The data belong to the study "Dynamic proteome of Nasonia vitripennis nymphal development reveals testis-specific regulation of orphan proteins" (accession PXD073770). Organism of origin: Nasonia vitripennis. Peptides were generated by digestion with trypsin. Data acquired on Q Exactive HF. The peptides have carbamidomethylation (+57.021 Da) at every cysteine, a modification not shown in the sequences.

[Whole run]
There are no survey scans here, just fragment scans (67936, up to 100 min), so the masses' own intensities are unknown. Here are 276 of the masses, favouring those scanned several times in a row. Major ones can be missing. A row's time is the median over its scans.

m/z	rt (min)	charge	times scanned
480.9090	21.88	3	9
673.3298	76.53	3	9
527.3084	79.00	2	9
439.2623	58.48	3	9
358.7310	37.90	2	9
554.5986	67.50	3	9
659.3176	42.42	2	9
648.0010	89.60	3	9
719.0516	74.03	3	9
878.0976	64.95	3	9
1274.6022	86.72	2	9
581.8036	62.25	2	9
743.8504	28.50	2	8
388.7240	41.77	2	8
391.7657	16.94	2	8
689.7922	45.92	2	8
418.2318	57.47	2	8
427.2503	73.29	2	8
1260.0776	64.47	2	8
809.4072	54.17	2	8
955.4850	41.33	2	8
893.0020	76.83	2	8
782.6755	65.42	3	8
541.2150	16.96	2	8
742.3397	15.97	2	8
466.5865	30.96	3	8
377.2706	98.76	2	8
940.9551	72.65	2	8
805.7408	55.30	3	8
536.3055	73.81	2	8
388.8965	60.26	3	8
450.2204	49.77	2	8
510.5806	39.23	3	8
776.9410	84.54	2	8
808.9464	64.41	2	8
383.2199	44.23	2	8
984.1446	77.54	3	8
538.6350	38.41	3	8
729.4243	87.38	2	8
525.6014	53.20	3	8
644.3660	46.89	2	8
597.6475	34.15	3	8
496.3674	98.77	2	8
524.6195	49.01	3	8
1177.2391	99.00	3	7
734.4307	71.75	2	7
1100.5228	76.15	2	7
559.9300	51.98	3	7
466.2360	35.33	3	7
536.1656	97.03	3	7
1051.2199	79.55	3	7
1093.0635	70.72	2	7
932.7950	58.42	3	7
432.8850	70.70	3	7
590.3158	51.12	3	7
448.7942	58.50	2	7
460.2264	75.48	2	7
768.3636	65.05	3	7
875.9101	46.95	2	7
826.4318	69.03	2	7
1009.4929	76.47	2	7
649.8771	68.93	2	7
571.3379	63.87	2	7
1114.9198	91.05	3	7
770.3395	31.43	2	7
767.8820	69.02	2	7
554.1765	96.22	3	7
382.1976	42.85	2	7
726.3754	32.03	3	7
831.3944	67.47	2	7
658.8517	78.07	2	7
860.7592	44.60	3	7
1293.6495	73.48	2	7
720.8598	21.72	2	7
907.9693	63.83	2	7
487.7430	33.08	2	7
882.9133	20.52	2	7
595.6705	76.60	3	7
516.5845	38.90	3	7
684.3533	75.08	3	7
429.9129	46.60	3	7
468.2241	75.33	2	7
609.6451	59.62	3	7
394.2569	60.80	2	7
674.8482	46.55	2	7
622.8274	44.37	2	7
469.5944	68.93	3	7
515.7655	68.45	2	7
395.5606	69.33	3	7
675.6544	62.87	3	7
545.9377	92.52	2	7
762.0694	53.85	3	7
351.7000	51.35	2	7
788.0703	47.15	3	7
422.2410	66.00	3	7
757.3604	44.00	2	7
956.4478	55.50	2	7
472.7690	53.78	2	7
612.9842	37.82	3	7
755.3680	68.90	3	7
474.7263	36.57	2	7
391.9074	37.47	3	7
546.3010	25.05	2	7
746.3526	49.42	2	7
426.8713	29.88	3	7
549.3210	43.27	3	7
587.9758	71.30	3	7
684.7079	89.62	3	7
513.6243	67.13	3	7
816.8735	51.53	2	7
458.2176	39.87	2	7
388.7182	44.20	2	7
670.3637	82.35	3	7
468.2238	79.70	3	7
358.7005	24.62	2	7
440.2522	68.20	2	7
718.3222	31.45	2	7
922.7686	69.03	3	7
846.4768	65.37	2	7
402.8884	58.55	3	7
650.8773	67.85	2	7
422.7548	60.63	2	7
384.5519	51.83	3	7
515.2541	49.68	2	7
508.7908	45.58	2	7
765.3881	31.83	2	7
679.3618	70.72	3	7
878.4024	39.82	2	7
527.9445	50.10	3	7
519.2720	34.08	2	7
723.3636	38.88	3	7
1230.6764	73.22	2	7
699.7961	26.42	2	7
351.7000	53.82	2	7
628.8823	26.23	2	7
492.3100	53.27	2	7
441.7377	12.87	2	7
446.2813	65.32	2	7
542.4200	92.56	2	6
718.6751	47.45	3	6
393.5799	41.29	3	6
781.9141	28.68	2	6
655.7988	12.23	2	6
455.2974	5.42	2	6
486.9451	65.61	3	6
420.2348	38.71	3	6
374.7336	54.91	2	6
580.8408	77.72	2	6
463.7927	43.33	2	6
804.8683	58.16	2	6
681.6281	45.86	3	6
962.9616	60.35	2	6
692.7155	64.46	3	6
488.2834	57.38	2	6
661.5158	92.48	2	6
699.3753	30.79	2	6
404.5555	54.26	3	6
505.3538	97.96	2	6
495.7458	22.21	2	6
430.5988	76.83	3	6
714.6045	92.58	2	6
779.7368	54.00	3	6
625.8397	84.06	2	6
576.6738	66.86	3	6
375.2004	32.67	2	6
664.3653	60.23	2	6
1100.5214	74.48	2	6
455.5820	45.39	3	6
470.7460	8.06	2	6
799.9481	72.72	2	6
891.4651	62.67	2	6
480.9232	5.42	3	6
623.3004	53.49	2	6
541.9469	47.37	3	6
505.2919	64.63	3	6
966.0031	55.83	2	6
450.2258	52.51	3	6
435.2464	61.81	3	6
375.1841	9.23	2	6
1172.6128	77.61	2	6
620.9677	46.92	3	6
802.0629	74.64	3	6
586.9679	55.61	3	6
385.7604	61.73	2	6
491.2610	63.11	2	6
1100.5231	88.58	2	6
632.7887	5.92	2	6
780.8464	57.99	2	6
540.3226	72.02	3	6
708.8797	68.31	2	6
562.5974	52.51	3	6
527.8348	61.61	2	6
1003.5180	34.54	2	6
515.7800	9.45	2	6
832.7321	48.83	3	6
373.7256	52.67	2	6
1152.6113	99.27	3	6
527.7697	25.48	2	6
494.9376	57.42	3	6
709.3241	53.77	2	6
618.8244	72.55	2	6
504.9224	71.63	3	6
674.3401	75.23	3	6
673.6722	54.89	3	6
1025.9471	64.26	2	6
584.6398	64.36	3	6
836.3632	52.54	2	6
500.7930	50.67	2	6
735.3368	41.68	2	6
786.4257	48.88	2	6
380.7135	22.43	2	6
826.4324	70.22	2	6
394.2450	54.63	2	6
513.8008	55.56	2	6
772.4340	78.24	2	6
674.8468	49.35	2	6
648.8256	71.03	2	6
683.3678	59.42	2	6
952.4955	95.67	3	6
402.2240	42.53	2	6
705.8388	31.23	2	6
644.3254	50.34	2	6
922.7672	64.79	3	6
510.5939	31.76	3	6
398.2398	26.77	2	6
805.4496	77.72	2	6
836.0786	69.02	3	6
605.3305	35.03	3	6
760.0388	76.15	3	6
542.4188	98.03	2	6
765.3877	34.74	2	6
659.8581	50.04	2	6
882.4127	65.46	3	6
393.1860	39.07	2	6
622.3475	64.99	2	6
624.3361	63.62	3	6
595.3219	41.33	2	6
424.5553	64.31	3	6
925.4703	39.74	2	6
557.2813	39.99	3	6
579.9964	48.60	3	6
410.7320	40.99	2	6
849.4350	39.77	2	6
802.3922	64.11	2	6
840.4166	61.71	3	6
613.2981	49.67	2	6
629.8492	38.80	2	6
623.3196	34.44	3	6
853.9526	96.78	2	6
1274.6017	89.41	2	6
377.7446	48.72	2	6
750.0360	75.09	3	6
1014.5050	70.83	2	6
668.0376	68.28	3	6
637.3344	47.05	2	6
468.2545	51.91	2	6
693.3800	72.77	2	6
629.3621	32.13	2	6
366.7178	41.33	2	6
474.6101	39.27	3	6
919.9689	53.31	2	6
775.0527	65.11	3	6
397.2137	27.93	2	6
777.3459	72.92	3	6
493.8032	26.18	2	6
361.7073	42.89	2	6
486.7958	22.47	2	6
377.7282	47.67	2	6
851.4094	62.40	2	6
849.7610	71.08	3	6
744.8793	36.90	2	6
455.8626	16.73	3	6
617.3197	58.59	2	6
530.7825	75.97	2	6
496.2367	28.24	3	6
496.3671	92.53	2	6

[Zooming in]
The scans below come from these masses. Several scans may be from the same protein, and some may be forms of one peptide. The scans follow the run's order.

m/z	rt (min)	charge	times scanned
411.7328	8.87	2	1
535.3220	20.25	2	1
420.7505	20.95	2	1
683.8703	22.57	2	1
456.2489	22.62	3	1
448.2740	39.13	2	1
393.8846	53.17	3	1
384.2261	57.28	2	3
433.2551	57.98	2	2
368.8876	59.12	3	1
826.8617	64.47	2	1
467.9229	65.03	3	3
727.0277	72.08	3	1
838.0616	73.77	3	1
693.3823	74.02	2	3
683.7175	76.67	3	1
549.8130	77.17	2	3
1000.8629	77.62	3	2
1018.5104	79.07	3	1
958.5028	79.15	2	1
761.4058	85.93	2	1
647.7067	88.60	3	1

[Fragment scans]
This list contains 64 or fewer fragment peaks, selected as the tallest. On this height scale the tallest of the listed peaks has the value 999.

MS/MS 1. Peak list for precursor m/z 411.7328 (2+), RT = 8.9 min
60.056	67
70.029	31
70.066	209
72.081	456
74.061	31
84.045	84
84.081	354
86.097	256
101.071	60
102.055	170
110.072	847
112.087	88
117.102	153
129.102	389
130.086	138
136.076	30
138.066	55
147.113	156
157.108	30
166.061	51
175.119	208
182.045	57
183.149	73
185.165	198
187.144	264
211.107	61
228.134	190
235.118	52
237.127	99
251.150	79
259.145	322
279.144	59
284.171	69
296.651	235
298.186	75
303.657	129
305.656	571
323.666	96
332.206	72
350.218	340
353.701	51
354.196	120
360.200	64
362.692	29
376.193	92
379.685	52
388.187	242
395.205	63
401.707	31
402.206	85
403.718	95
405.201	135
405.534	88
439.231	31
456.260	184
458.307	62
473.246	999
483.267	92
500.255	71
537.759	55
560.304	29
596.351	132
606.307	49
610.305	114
Assignment: VIHPGSGR 0.85
Source protein: Aldose 1-epimerase (100118860, A0A7M7H7T3)
Peak identities: 473.246 y5, 110.072 imm. H, 305.656 y6^2, 72.081 imm. V, 350.218 b3, 86.097 imm. L/I, 296.651 y6-H2O^2, 70.066 imm. P, 175.119 y1, 185.165 a2, 610.305 y6, 237.127 y5^2, 376.193 y4, 112.087 imm. R-NH3, 251.150 internal IH, 332.206 b3-H2O, 235.118 internal HP, 157.108 y1-H2O

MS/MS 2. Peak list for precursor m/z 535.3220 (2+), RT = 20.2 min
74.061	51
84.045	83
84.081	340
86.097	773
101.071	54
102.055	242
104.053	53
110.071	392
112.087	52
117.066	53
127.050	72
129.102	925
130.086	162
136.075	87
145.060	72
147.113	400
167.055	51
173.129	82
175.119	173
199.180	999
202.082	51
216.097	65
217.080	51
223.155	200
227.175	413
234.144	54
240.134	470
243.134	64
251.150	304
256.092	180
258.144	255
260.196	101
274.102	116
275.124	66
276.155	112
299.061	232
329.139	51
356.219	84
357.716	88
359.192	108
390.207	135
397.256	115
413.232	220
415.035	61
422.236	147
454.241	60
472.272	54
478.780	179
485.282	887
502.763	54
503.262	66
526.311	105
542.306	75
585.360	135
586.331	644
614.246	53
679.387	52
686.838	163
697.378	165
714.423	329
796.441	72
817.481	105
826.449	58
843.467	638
Assignment: LIEKTPVGGR 0.99
Source protein: 40S ribosomal protein S19a (100113728, A0A7M7G3M2)
Peak identities: 199.180 a2, 485.282 y5, 86.097 imm. L/I, 586.331 y6, 843.467 y8, 240.134 internal EK-H2O, 227.175 b2, 84.081 imm. K-NH3, 714.423 y7, 258.144 internal EK, 102.055 imm. E, 413.232 y8-H2O^2, 478.780 y9^2, 175.119 y1, 422.236 y8^2, 585.360 b5, 359.192 internal EKT, 526.311 precursor-H2O^2, 357.716 y7^2, 356.219 b3, 84.045 imm. E-H2O, 243.134 internal IE, 472.272 internal IEKT, 112.087 imm. R-NH3, 74.061 imm. T

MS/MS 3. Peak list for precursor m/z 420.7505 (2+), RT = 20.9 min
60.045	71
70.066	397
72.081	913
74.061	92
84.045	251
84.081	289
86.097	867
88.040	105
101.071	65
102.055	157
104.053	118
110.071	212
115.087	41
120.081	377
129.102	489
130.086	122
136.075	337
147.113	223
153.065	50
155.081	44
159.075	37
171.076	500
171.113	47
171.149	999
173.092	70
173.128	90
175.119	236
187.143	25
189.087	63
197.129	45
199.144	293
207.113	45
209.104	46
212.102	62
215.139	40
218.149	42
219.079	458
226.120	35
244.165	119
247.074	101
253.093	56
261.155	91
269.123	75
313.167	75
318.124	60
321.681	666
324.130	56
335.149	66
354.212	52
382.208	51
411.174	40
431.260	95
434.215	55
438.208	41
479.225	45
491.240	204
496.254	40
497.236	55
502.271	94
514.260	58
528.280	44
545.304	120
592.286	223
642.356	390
Assignment: VVPNGLNK 0.95
Source protein: Enoyl-[acyl-carrier-protein] reductase, mitochondrial (100119843, A0A7M7LLY5)
Peak identities: 171.149 a2, 72.081 imm. V, 86.097 imm. L/I, 321.681 y6^2, 129.102 y1-H2O, 70.066 imm. P, 642.356 y6, 199.144 b2, 84.081 imm. K-NH3, 147.113 y1, 130.086 y1-NH3, 545.304 y5, 431.260 y4, 261.155 y2, 313.167 y6-NH3^2, 269.123 internal PNG, 212.102 internal PN, 382.208 internal PNGL, 171.113 internal GL, 197.129 internal VP, 528.280 y5-NH3, 496.254 internal PNGLN

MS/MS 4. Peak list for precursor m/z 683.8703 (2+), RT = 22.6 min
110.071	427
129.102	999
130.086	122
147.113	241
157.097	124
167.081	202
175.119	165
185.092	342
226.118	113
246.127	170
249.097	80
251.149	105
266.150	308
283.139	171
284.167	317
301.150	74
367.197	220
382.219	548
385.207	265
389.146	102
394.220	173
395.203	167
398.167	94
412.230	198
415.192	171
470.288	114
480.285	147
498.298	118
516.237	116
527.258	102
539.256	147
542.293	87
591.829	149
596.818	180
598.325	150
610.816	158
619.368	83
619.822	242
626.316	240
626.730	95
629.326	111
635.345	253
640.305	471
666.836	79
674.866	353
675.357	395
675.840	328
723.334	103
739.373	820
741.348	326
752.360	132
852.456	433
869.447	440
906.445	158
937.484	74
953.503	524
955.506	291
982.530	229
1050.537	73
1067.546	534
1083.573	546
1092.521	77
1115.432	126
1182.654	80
Assignment: PSVTLKDVDQHK 0.99
Source protein: 40S ribosomal protein S19a (100113728, A0A7M7G3M2)
Peak identities: 129.102 y1-H2O, 1083.573 b10, 869.447 y7, 110.071 imm. H, 675.357 precursor-NH3^2, 674.866 precursor-H2O^2, 185.092 b2, 741.348 y6, 284.167 y2, 266.150 b3-H2O, 955.506 b9, 385.207 b4, 635.345 y11^2, 147.113 y1, 626.316 y5, 982.530 y8, 367.197 b4-H2O, 167.081 b2-H2O, 412.230 y3, 394.220 y3-H2O, 395.203 y3-NH3, 610.816 b11^2, 591.829 y10^2, 480.285 b5-H2O, 157.097 a2, 130.086 y1-NH3, 498.298 b5, 723.334 y6-H2O, 527.258 y4, 542.293 b10^2, 1182.654 y10, 937.484 b9-H2O
Likely also present: GDKNTIVTSYNR (2+, m/z 684.35): 175.119 y1, 301.150 b3, 415.192 b4, 516.237 b5, 539.256 y4, 629.326 b6, 640.305 y5, 739.373 y6, 852.456 y7, 953.503 y8, 1067.546 y9

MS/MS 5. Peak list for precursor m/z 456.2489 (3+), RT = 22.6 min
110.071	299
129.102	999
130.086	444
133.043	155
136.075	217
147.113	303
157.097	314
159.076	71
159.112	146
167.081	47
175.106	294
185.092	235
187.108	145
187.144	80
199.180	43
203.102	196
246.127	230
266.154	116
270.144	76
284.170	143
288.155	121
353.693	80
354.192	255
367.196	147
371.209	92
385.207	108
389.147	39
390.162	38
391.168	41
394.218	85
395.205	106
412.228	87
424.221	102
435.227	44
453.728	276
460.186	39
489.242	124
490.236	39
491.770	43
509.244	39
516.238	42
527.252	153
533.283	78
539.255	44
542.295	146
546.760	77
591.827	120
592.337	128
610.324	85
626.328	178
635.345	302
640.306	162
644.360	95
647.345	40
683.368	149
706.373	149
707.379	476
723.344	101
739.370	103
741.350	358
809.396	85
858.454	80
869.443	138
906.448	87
Same neutral mass as scan 4, in a different charge state and at about the same time. The peaks in common include that scan's y2, y3, y4, y5, y6, y7, y10^2 and y11^2.
Assignment: PSVTLKDVDQHK 0.99
Source protein: 40S ribosomal protein S19a (100113728, A0A7M7G3M2)
Peak identities: 129.102 y1-H2O, 130.086 y1-NH3, 741.350 y6, 157.097 a2, 147.113 y1, 635.345 y11^2, 110.071 imm. H, 185.092 b2, 626.328 y5, 527.252 y4, 367.196 b4-H2O, 159.112 internal SV-CO, 542.295 b10^2, 187.108 internal SV, 284.170 y2, 869.443 y7, 288.155 internal SVT, 591.827 y10^2, 266.154 b3-H2O, 385.207 b4, 395.205 y3-NH3, 723.344 y6-H2O, 371.209 b7^2, 412.228 y3, 394.218 y3-H2O, 533.283 b10-H2O^2, 270.144 internal SVT-H2O, 167.081 b2-H2O, 435.227 y7^2, 491.770 y8^2, 509.244 y4-H2O
Likely also present: CLDAPGCGPYKK (3+, m/z 455.88): 389.147 b3, 460.186 b4, 809.396 y7, 906.448 y8

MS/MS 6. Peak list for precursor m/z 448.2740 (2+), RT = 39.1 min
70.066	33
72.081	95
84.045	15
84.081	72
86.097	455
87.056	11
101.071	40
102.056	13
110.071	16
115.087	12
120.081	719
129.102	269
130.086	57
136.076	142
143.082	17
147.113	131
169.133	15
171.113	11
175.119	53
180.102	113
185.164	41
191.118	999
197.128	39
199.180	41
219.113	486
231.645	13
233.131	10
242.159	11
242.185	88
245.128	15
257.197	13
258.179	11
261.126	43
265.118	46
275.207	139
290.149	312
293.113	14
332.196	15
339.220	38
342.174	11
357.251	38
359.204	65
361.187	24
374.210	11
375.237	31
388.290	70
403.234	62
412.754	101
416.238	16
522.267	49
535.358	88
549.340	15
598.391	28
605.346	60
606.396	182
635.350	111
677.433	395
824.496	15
Assignment: AFAAFLKK 0.99
Source protein: 40S ribosomal protein S19a (100113728, A0A7M7G3M2)
Peak identities: 191.118 a2, 120.081 imm. F, 219.113 b2, 86.097 imm. L/I, 677.433 y6, 290.149 b3, 129.102 y1-H2O, 606.396 y5, 275.207 y2, 147.113 y1, 412.754 y7^2, 242.185 internal LK, 535.358 y4, 84.081 imm. K-NH3, 388.290 y3, 403.234 internal AAFL, 130.086 y1-NH3, 339.220 y6^2, 361.187 b4, 143.082 internal AA, 824.496 y7, 332.196 internal AFL, 257.197 y2-H2O, 115.087 internal AA-CO, 258.179 y2-NH3

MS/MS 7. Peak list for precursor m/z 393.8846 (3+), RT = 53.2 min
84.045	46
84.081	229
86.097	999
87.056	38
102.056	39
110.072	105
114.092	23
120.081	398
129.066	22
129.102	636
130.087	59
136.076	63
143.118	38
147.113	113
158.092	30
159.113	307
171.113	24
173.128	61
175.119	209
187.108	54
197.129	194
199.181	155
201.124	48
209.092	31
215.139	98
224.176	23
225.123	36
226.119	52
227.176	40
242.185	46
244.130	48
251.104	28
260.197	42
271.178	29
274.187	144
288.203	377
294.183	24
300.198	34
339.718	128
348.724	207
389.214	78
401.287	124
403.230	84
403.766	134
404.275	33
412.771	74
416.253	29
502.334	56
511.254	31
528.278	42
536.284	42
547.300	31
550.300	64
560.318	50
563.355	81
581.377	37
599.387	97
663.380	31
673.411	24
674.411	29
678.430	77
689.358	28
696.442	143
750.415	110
Assignment: SVDKSIFDLR 0.99
Source protein: Aldose 1-epimerase (100118860, A0A7M7H7T3)
Peak identities: 86.097 imm. L/I, 120.081 imm. F, 288.203 y2, 159.113 a2, 84.081 imm. K-NH3, 175.119 y1, 750.415 y6, 403.230 y3, 389.214 b7^2, 550.300 y4, 173.128 internal SI-CO, 187.108 b2, 244.130 internal DK, 201.124 internal SI, 663.380 y5, 158.092 y1-NH3, 271.178 y2-NH3
Likely also present: ELIKPPTILR (3+, m/z 393.92): 401.287 y3, 502.334 y4, 599.387 y5, 696.442 y6

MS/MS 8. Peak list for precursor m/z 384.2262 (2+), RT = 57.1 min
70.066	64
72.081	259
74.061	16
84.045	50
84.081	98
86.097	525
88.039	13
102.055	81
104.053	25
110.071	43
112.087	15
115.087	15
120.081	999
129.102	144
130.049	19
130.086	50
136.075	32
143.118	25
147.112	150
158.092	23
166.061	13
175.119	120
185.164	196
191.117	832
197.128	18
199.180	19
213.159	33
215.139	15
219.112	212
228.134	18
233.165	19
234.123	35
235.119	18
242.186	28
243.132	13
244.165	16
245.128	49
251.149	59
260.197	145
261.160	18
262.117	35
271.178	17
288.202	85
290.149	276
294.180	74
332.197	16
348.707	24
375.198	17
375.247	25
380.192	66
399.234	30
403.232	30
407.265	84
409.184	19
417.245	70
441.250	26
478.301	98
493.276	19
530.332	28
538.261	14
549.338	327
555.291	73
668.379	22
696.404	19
Against scan 6, this peptide measures about 128.10 Da lighter. Shared peaks include that scan's b2, b3 and y1. Shifted by that mass: scan 6's y3 to 260.197 (y2 here), y4 to 407.265 (y3 here), y5 to 478.301 (y4 here), y6 to 549.338 (y5 here), y7 to 696.404 (y6 here).
Assignment: AFAAFLK 0.99
Source protein: 40S ribosomal protein S19a (100113728, A0A7M7G3M2)
Peak identities: 120.081 imm. F, 191.117 a2, 86.097 imm. L/I, 549.338 y5, 290.149 b3, 219.112 b2, 147.112 y1, 260.197 y2, 129.102 y1-H2O, 478.301 y4, 84.081 imm. K-NH3, 407.265 y3, 130.086 y1-NH3, 403.232 internal AAFL, 242.186 y2-H2O, 348.707 y6^2, 233.165 internal FL-CO, 696.404 y6, 261.160 internal FL, 332.197 internal AFL

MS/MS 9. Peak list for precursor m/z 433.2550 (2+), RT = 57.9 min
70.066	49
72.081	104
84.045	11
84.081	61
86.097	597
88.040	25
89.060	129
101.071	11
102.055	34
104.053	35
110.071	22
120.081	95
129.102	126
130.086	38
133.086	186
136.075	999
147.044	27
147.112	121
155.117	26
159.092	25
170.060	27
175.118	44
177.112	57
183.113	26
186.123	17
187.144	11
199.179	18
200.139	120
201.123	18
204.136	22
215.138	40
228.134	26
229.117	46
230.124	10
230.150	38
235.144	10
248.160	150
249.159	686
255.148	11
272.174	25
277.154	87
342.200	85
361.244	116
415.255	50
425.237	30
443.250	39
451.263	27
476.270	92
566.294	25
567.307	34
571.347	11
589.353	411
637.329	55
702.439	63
Assignment: YILDLTK 0.99
Source protein: Enoyl-[acyl-carrier-protein] reductase, mitochondrial (100119843, A0A7M7LLY5)
Peak identities: 136.075 imm. Y, 249.159 a2, 86.097 imm. L/I, 589.353 y5, 248.160 y2, 129.102 y1-H2O, 147.112 y1, 361.244 y3, 476.270 y4, 277.154 b2, 342.200 internal ILD, 702.439 y6, 84.081 imm. K-NH3, 229.117 internal LD, 215.138 internal LT, 443.250 internal LDLT, 130.086 y1-NH3, 230.150 y2-H2O, 88.040 imm. D, 201.123 internal LD-CO, 187.144 internal LT-CO, 571.347 y5-H2O, 230.124 y4-NH3^2

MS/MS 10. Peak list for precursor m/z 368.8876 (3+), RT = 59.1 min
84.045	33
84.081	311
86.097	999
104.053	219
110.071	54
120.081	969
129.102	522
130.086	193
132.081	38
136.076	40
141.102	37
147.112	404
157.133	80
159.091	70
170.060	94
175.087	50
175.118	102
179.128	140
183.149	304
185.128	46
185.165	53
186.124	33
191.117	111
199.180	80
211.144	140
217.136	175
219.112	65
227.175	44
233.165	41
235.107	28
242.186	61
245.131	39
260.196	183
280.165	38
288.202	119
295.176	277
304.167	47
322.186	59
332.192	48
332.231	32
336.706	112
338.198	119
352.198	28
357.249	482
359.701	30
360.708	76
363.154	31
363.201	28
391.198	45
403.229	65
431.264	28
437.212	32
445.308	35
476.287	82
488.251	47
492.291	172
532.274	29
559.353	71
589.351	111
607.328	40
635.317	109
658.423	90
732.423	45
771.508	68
Assignment: MLKDFIPLK 0.99
Source protein: Enoyl-[acyl-carrier-protein] reductase, mitochondrial (100119843, A0A7M7LLY5)
Peak identities: 86.097 imm. L/I, 120.081 imm. F, 129.102 y1-H2O, 357.249 y3, 147.112 y1, 84.081 imm. K-NH3, 183.149 internal IP-CO, 104.053 imm. M, 130.086 y1-NH3, 260.196 y2, 217.136 a2, 179.128 y3^2, 211.144 internal IP, 635.317 b5, 242.186 y2-H2O, 488.251 b4, 391.198 internal KDF, 732.423 y6, 607.328 a5, 245.131 b2

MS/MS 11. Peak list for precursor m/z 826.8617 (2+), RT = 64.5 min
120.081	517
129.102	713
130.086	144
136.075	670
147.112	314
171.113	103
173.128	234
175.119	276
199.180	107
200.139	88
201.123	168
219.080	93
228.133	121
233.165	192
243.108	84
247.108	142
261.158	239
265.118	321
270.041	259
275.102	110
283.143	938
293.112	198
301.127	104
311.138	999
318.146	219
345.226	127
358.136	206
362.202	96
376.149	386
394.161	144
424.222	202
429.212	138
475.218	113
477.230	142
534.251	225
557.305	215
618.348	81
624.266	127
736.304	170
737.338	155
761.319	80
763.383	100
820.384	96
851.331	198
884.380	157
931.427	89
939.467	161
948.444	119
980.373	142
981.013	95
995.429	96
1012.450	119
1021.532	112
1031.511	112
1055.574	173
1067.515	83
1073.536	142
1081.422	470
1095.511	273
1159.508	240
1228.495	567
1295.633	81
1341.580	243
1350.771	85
Assignment: YFIFTEDSDGNSEK as its M+1 isotope 0.99
Source protein: AP-3 complex subunit beta (A0A7M7LMC2)
Peak identities: 311.138 b2, 283.143 a2, 129.102 y1-H2O, 136.075 imm. Y, 1228.495 y11, 120.081 imm. F, 1081.422 y10, 147.112 y1, 1341.580 y12, 261.158 internal FI, 534.251 y5, 424.222 b3, 851.331 y8, 233.165 internal FI-CO, 736.304 y7, 130.086 y1-NH3, 980.373 y9, 477.230 y4

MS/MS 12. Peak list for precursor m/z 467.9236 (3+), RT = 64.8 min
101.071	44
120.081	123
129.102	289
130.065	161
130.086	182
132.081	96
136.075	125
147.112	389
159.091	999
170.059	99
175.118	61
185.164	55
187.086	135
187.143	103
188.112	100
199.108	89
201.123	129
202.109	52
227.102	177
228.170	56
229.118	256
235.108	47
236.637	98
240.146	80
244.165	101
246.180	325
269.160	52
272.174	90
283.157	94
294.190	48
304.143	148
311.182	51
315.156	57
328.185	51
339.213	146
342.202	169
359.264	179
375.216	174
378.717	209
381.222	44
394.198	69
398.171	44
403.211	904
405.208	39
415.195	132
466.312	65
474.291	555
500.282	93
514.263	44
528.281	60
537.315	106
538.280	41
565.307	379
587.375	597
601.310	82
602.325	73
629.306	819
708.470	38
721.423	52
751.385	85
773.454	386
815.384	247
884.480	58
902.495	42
Assignment: M[+15.9949]RVPEWIDIVK 0.99
Source protein: 40S ribosomal protein S19a (100113728, A0A7M7G3M2)
Peak identities: 159.091 imm. W, 403.211 b3, 629.306 b5, 587.375 y5, 474.291 y4, 147.112 y1, 773.454 y6, 565.307 b5-CH4SO, 246.180 y2, 129.102 y1-H2O, 229.118 internal ID, 815.384 b6, 378.717 y6-NH3^2, 130.086 y1-NH3, 359.264 y3, 227.102 internal PE, 375.216 a3, 342.202 internal IDI, 304.143 b2, 339.213 b3-CH4SO, 415.195 internal WID, 201.123 internal ID-CO, 500.282 y8^2, 199.108 internal PE-CO, 751.385 b6-CH4SO, 601.310 a5, 240.146 b2-CH4SO, 528.281 internal WIDI, 884.480 y7-H2O, 315.156 b5^2, 228.170 y2-H2O, 202.109 b3^2, 328.185 internal DIV, 294.190 y5^2, 902.495 y7

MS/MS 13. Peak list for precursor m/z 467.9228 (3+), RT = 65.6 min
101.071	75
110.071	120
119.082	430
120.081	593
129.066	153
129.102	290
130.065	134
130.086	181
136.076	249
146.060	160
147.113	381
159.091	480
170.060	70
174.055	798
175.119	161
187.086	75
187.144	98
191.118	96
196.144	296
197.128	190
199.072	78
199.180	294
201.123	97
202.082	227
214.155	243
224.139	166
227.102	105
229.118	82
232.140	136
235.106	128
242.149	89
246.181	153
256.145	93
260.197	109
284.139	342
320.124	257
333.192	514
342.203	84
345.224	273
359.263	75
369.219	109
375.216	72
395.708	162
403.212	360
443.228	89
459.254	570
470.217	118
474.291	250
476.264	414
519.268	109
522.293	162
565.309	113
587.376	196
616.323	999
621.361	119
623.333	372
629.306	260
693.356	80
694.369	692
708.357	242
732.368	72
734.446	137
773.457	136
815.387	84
The same precursor as scan 12. Shared peaks include that scan's b5, b6, y1, y2, y3, y4, y5 and y6.
Assignment: M[+15.9949]RVPEWIDIVK 0.99
Source protein: 40S ribosomal protein S19a (100113728, A0A7M7G3M2)
Peak identities: 159.091 imm. W, 147.113 y1, 403.212 b3, 129.102 y1-H2O, 629.306 b5, 474.291 y4, 587.376 y5, 130.086 y1-NH3, 246.181 y2, 773.457 y6, 565.309 b5-CH4SO, 815.387 b6, 359.263 y3, 375.216 a3
Likely also present: QLAFMLGR (2+, m/z 468.26): 175.119 y1, 232.140 y2, 242.149 b2, 345.224 y3, 476.264 y4, 623.333 y5, 694.369 y6

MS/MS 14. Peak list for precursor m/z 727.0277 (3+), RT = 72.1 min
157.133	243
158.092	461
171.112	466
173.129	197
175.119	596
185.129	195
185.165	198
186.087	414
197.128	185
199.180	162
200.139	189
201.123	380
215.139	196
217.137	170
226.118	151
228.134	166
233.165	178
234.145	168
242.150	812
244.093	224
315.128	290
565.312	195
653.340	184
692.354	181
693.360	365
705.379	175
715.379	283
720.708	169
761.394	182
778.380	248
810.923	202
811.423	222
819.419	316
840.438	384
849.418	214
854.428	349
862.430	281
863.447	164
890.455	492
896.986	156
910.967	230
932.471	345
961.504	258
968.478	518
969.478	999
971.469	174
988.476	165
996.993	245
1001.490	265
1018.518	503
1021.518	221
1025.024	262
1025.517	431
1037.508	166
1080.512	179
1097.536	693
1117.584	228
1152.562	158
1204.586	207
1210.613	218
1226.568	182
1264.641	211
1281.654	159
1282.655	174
Assignment: none found
Seems to contain ions of: VAALQEFQQYVR (2+, m/z 726.39): 171.112 b2, 175.119 y1, 242.150 b3, 565.312 y4, 840.438 y6, 969.478 y7, 1097.536 y8, 1210.613 y9, 1281.654 y10

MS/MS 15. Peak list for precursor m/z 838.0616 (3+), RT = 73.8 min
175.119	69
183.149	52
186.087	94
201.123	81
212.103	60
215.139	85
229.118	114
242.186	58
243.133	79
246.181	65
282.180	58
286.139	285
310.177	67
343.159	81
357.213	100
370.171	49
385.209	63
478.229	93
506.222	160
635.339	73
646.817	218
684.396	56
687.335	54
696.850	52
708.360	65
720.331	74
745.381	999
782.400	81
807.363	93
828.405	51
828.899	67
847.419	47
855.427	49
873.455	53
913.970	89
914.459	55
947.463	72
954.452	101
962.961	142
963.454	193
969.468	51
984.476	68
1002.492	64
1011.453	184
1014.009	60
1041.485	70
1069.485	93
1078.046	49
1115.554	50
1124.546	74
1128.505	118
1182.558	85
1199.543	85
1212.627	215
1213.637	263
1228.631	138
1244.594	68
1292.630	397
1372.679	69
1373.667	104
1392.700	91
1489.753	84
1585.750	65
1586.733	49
Assignment: ASAGTAEPELGTDLASGGFFHADYK 0.90
Source protein: AP-3 complex subunit beta (A0A7M7LMC2)
Peak identities: 962.961 y18^2, 1128.505 y10, 954.452 y18-NH3^2, 478.229 y4-H2O, 1199.543 y11, 1041.485 y9, 984.476 b11, 310.177 y2, 1585.750 b18, 212.103 b3-H2O, 370.171 b5-H2O
Likely also present: DLGVPAIGFSPM[+15.9949]NNTK (2+, m/z 838.92): 229.118 b2, 286.139 b3, 385.209 b4, 1124.546 y10, 1292.630 y12

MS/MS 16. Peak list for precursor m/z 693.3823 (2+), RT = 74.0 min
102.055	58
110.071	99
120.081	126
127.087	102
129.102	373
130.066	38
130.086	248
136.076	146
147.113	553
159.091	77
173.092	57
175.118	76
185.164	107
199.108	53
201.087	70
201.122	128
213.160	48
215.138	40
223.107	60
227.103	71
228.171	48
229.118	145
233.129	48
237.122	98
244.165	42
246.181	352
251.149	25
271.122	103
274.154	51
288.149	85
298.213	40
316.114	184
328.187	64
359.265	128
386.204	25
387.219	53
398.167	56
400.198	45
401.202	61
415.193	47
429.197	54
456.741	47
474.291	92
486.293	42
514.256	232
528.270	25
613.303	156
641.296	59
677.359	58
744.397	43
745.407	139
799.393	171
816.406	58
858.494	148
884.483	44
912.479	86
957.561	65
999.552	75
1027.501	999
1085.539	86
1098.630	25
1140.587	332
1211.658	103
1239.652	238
Against scan 13, this peptide measures about 16.00 Da lighter. Shared peaks include scan 13's y1, y2, y3 and y4. Shifted by that mass: that scan's b3 to 387.219, b6 to 799.393.
Assignment: MRVPEWIDIVK 0.99
Source protein: 40S ribosomal protein S19a (100113728, A0A7M7G3M2)
Peak identities: 1027.501 b8, 147.113 y1, 129.102 y1-H2O, 246.181 y2, 1140.587 b9, 130.086 y1-NH3, 1239.652 b10, 514.256 b8^2, 799.393 b6, 229.118 internal ID, 201.122 internal ID-CO, 359.265 y3, 185.164 internal IV-CO, 271.122 b2-NH3, 1211.658 a10, 474.291 y4, 912.479 b7, 288.149 b2, 159.091 imm. W, 999.552 y8, 227.103 internal PE, 328.187 internal DIV, 641.296 internal PEWID, 102.055 imm. E, 199.108 internal PE-CO, 387.219 b3, 213.160 internal IV, 228.171 y2-H2O, 456.741 b7^2, 400.198 b6^2, 884.483 y7-H2O, 1098.630 y9
Likely also present: AEDLVLGDVVEVK (2+, m/z 693.38): 201.087 b2, 316.114 b3, 429.197 b4, 528.270 b5, 745.407 y7, 858.494 y8, 957.561 y9

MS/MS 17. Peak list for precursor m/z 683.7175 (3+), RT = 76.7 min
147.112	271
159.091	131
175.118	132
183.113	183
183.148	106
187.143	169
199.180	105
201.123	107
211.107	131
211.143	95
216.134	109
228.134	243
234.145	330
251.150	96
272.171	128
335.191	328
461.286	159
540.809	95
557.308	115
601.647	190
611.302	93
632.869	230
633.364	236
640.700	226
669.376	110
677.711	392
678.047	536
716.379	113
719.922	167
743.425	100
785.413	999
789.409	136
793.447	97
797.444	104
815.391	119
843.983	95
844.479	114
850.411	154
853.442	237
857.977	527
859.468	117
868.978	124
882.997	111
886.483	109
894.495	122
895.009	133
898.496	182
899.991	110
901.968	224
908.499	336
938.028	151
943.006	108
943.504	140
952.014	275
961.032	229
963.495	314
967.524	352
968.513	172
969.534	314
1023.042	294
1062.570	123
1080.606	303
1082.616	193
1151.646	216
Assignment: unassigned

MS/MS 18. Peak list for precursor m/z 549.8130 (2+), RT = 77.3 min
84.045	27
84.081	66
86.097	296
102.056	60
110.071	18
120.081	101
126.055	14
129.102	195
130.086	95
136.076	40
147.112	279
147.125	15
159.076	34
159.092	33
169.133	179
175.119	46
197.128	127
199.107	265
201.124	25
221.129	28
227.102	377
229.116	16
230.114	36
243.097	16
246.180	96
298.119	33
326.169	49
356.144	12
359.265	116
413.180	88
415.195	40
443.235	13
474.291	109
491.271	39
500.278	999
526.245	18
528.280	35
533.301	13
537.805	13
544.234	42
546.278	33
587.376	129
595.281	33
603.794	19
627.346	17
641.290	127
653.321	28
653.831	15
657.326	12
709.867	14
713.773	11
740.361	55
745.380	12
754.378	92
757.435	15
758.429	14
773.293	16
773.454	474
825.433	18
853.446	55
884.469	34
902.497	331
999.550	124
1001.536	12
Relative to scan 16, the neutral mass is about 287.14 Da lighter. Recurring here: that scan's y1, y2, y3, y4 and y8. Moved by the same mass: scan 16's b8 to 740.361 (b6 here), b9 to 853.446 (b7 here).
Assignment: VPEWIDIVK 0.99
Source protein: 40S ribosomal protein S19a (100113728, A0A7M7G3M2)
Peak identities: 500.278 y8^2, 773.454 y6, 227.102 internal PE, 902.497 y7, 86.097 imm. L/I, 147.112 y1, 199.107 internal PE-CO, 129.102 y1-H2O, 169.133 a2, 587.376 y5, 197.128 b2, 641.290 internal PEWID, 999.550 y8, 359.265 y3, 474.291 y4, 246.180 y2, 130.086 y1-NH3, 754.378 internal PEWIDI, 413.180 internal PEW, 84.081 imm. K-NH3, 102.056 imm. E, 740.361 b6, 853.446 b7, 326.169 b3, 415.195 internal WID, 491.271 y8-H2O^2, 528.280 internal WIDI, 159.092 imm. W, 84.045 imm. E-H2O, 201.124 internal ID-CO, 229.116 internal ID, 443.235 y7-NH3^2

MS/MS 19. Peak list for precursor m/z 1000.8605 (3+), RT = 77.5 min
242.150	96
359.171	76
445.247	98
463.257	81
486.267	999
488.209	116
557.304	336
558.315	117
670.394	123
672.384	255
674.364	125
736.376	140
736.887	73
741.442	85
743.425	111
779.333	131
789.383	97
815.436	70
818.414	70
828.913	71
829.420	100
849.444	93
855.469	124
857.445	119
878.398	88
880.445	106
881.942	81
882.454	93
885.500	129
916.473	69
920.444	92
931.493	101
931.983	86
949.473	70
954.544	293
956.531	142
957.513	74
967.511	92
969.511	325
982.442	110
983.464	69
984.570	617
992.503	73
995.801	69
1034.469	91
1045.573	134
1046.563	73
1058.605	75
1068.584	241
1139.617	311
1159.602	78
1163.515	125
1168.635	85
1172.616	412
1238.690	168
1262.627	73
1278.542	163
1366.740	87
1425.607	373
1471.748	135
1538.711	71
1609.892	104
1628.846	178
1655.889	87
Assignment: LQAPPHQLVPFNEYQVAVNNALAPGGQK 0.90
Source protein: Enoyl-[acyl-carrier-protein] reductase, mitochondrial (100119843, A0A7M7LLY5)
Peak identities: 486.267 y5, 984.570 b9, 557.304 y6, 969.511 y10, 1139.617 y12, 672.384 internal PPHQLV, 1068.584 y11, 1238.690 y13, 736.376 b13^2, 1471.748 b13, 779.333 internal PFNEYQ, 885.500 b8, 855.469 y9, 670.394 y7, 931.493 b16^2, 242.150 b2, 1366.740 y14, 881.942 b15^2, 359.171 internal PFN

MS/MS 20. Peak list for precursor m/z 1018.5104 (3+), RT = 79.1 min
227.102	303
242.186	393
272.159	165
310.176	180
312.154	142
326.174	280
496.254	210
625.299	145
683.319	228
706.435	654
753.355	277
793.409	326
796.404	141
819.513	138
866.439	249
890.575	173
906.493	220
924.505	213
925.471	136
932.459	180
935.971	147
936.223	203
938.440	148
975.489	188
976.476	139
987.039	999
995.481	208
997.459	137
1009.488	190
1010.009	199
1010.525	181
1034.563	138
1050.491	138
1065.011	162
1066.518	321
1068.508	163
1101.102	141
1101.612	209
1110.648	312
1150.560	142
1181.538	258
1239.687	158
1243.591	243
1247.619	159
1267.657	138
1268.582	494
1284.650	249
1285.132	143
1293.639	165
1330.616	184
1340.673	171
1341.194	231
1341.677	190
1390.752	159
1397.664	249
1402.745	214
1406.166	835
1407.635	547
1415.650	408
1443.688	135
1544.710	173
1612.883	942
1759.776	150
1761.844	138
Assignment: LKPEVLEDLKQNTEFSDAEIQEWYK as its M+1 isotope 0.99
Source protein: EF-hand domain-containing protein (100114742, A0A7M7LQZ6)
Peak identities: 1406.166 y23^2, 1268.582 y10, 1415.650 y11, 242.186 b2, 1066.518 y8, 753.355 y5, 1181.538 y9, 866.439 y6, 1243.591 y20^2, 683.319 internal PEVLED, 906.493 b8-H2O, 924.505 b8, 496.254 y3, 995.481 y7, 310.176 y2, 1065.011 y17^2, 1390.752 b12-NH3, 1759.776 y14, 625.299 y4

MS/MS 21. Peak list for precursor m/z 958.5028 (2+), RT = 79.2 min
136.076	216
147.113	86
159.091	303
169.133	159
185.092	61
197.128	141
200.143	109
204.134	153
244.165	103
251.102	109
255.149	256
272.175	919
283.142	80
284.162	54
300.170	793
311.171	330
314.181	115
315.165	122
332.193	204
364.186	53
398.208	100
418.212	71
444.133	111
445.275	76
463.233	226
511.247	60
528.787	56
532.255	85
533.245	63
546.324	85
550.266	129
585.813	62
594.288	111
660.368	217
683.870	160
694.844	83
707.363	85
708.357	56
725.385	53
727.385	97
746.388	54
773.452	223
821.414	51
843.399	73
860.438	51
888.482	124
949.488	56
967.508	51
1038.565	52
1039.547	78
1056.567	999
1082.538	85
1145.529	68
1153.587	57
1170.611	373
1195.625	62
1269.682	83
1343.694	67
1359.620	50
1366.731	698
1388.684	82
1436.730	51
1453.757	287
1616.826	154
Assignment: WLYSPVNPADINTIQGK 0.99
Source protein: Enoyl-[acyl-carrier-protein] reductase, mitochondrial (100119843, A0A7M7LLY5)
Peak identities: 1056.567 y10, 272.175 a2, 300.170 b2, 1366.731 y13, 1170.611 y11, 311.171 internal PVN, 159.091 imm. W, 1453.757 y14, 463.233 b3, 773.452 y7, 660.368 y6, 136.076 imm. Y, 332.193 y3, 683.870 y13^2, 169.133 internal PV-CO, 1616.826 y15, 204.134 y2, 197.128 internal PV, 550.266 b4, 888.482 y8, 315.165 y3-NH3, 314.181 y3-H2O, 594.288 internal PVNPAD, 251.102 internal YS, 727.385 y14^2, 147.113 y1, 546.324 y5, 532.255 b4-H2O, 1269.682 y12, 283.142 internal NPA, 1039.547 y10-NH3, 445.275 y4, 843.399 b7-NH3, 585.813 y11^2, 185.092 internal SP, 511.247 internal PADIN, 1153.587 y11-NH3, 528.787 y10^2, 949.488 precursor-H2O^2, 284.162 internal SPV, 746.388 b6, 364.186 internal LYS, 1038.565 y10-H2O, 1436.730 y14-NH3

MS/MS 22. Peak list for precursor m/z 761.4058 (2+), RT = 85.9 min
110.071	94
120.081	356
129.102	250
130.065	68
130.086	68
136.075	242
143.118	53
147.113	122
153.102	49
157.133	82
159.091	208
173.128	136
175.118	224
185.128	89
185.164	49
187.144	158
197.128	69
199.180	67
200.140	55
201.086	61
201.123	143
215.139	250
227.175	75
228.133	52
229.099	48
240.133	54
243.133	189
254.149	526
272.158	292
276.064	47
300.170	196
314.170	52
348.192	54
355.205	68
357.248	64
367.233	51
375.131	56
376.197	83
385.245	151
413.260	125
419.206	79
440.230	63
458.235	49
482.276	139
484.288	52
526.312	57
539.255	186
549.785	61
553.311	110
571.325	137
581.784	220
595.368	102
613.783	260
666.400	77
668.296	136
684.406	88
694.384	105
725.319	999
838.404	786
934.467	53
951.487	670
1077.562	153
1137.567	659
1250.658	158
Assignment: ASILWLLGEYSNR 0.99
Source protein: AP-3 complex subunit beta (A0A7M7LMC2)
Peak identities: 725.319 y6, 838.404 y7, 951.487 y8, 1137.567 y9, 254.149 b3-H2O, 272.158 b3, 136.075 imm. Y, 175.118 y1, 159.091 imm. W, 300.170 internal LW, 539.255 y4, 1250.658 y10, 385.245 b4, 201.123 internal SI, 571.325 b5, 173.128 internal SI-CO, 668.296 y5, 553.311 b5-H2O, 684.406 b6, 376.197 y3, 666.400 b6-H2O, 227.175 internal IL, 199.180 internal IL-CO, 357.248 a4, 934.467 y8-NH3, 367.233 b4-H2O

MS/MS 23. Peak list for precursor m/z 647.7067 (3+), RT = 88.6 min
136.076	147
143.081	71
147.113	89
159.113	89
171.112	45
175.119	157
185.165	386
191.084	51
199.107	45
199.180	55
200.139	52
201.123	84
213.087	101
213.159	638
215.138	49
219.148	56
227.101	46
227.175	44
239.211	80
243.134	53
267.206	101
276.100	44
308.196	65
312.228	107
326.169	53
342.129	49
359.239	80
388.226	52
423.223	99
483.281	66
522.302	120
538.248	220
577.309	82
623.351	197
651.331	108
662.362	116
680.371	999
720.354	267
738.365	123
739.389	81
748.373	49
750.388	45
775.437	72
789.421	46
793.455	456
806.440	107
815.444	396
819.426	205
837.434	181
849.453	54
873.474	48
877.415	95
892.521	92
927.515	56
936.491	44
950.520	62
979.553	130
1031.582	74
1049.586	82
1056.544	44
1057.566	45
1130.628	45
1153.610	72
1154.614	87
Assignment: VLVPPIDDLSVIGTYIAR 0.99
Source protein: Integral membrane protein 2 (A0A7M7PXK9)
Peak identities: 680.371 y6, 213.159 b2, 793.455 y7, 815.444 y15^2, 185.165 a2, 538.248 internal PPIDD, 623.351 y5, 175.119 y1, 136.076 imm. Y, 979.553 y9, 522.302 y4, 662.362 y6-H2O, 651.331 internal PPIDDL, 312.228 b3, 806.440 y15-H2O^2, 423.223 internal PPID, 892.521 y8, 201.123 internal LS, 1049.586 b10, 359.239 y3, 1031.582 b10-H2O, 308.196 internal PPI, 326.169 internal PID, 388.226 y7-H2O^2, 171.112 internal IG

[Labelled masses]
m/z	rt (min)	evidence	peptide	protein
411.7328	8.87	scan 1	VIHPGSGR	Aldose 1-epimerase (A0A7M7H7T3)
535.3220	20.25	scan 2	LIEKTPVGGR	40S ribosomal protein S19a (A0A7M7G3M2)
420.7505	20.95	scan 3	VVPNGLNK	Enoyl-[acyl-carrier-protein] reductase, mitochondrial (A0A7M7LLY5)
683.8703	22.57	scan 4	PSVTLKDVDQHK	40S ribosomal protein S19a (A0A7M7G3M2)
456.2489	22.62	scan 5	PSVTLKDVDQHK	40S ribosomal protein S19a (A0A7M7G3M2)
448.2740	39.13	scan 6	AFAAFLKK	40S ribosomal protein S19a (A0A7M7G3M2)
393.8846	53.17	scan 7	SVDKSIFDLR	Aldose 1-epimerase (A0A7M7H7T3)
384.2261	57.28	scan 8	AFAAFLK	40S ribosomal protein S19a (A0A7M7G3M2)
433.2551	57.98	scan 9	YILDLTK	Enoyl-[acyl-carrier-protein] reductase, mitochondrial (A0A7M7LLY5)
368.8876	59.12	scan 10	MLKDFIPLK	Enoyl-[acyl-carrier-protein] reductase, mitochondrial (A0A7M7LLY5)
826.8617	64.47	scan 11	YFIFTEDSDGNSEK as its M+1 isotope	AP-3 complex subunit beta (A0A7M7LMC2)
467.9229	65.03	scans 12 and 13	M[+15.9949]RVPEWIDIVK	40S ribosomal protein S19a (A0A7M7G3M2)
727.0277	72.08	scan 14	not assigned	-
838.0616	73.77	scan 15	ASAGTAEPELGTDLASGGFFHADYK	AP-3 complex subunit beta (A0A7M7LMC2)
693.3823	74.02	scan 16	MRVPEWIDIVK	40S ribosomal protein S19a (A0A7M7G3M2)
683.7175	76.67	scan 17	not assigned	-
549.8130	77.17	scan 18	VPEWIDIVK	40S ribosomal protein S19a (A0A7M7G3M2)
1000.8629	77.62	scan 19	LQAPPHQLVPFNEYQVAVNNALAPGGQK	Enoyl-[acyl-carrier-protein] reductase, mitochondrial (A0A7M7LLY5)
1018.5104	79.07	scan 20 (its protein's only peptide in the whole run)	LKPEVLEDLKQNTEFSDAEIQEWYK as its M+1 isotope	EF-hand domain-containing protein (A0A7M7LQZ6) (rests on one peptide)
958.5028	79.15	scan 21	WLYSPVNPADINTIQGK	Enoyl-[acyl-carrier-protein] reductase, mitochondrial (A0A7M7LLY5)
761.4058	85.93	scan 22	ASILWLLGEYSNR	AP-3 complex subunit beta (A0A7M7LMC2)
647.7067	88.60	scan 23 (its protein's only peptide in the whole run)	VLVPPIDDLSVIGTYIAR	Integral membrane protein 2 (A0A7M7PXK9) (rests on one peptide)

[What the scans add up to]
- Scans 1 and 7: 2 peptides of Aldose 1-epimerase (100118860, A0A7M7H7T3). These scans cover residues 266-275 and 313-320 of its 400 residues.
- Scans 2, 4, 5, 6, 8, 12, 13, 16 and 18: 6 peptides of 40S ribosomal protein S19a (100113728, A0A7M7G3M2). These scans cover residues 2-13, 17-24, 28-38 and 112-121 of its 154 residues.
- Scans 3, 9, 10, 19 and 21: 5 peptides of Enoyl-[acyl-carrier-protein] reductase, mitochondrial (100119843, A0A7M7LLY5). These scans cover residues 66-82, 117-124, 163-171, 329-356 and 360-366 of its 368 residues.
- Scans 11, 15 and 22: 3 peptides of AP-3 complex subunit beta (A0A7M7LMC2). These scans cover residues 21-45, 498-510 and 580-593 of its 1090 residues.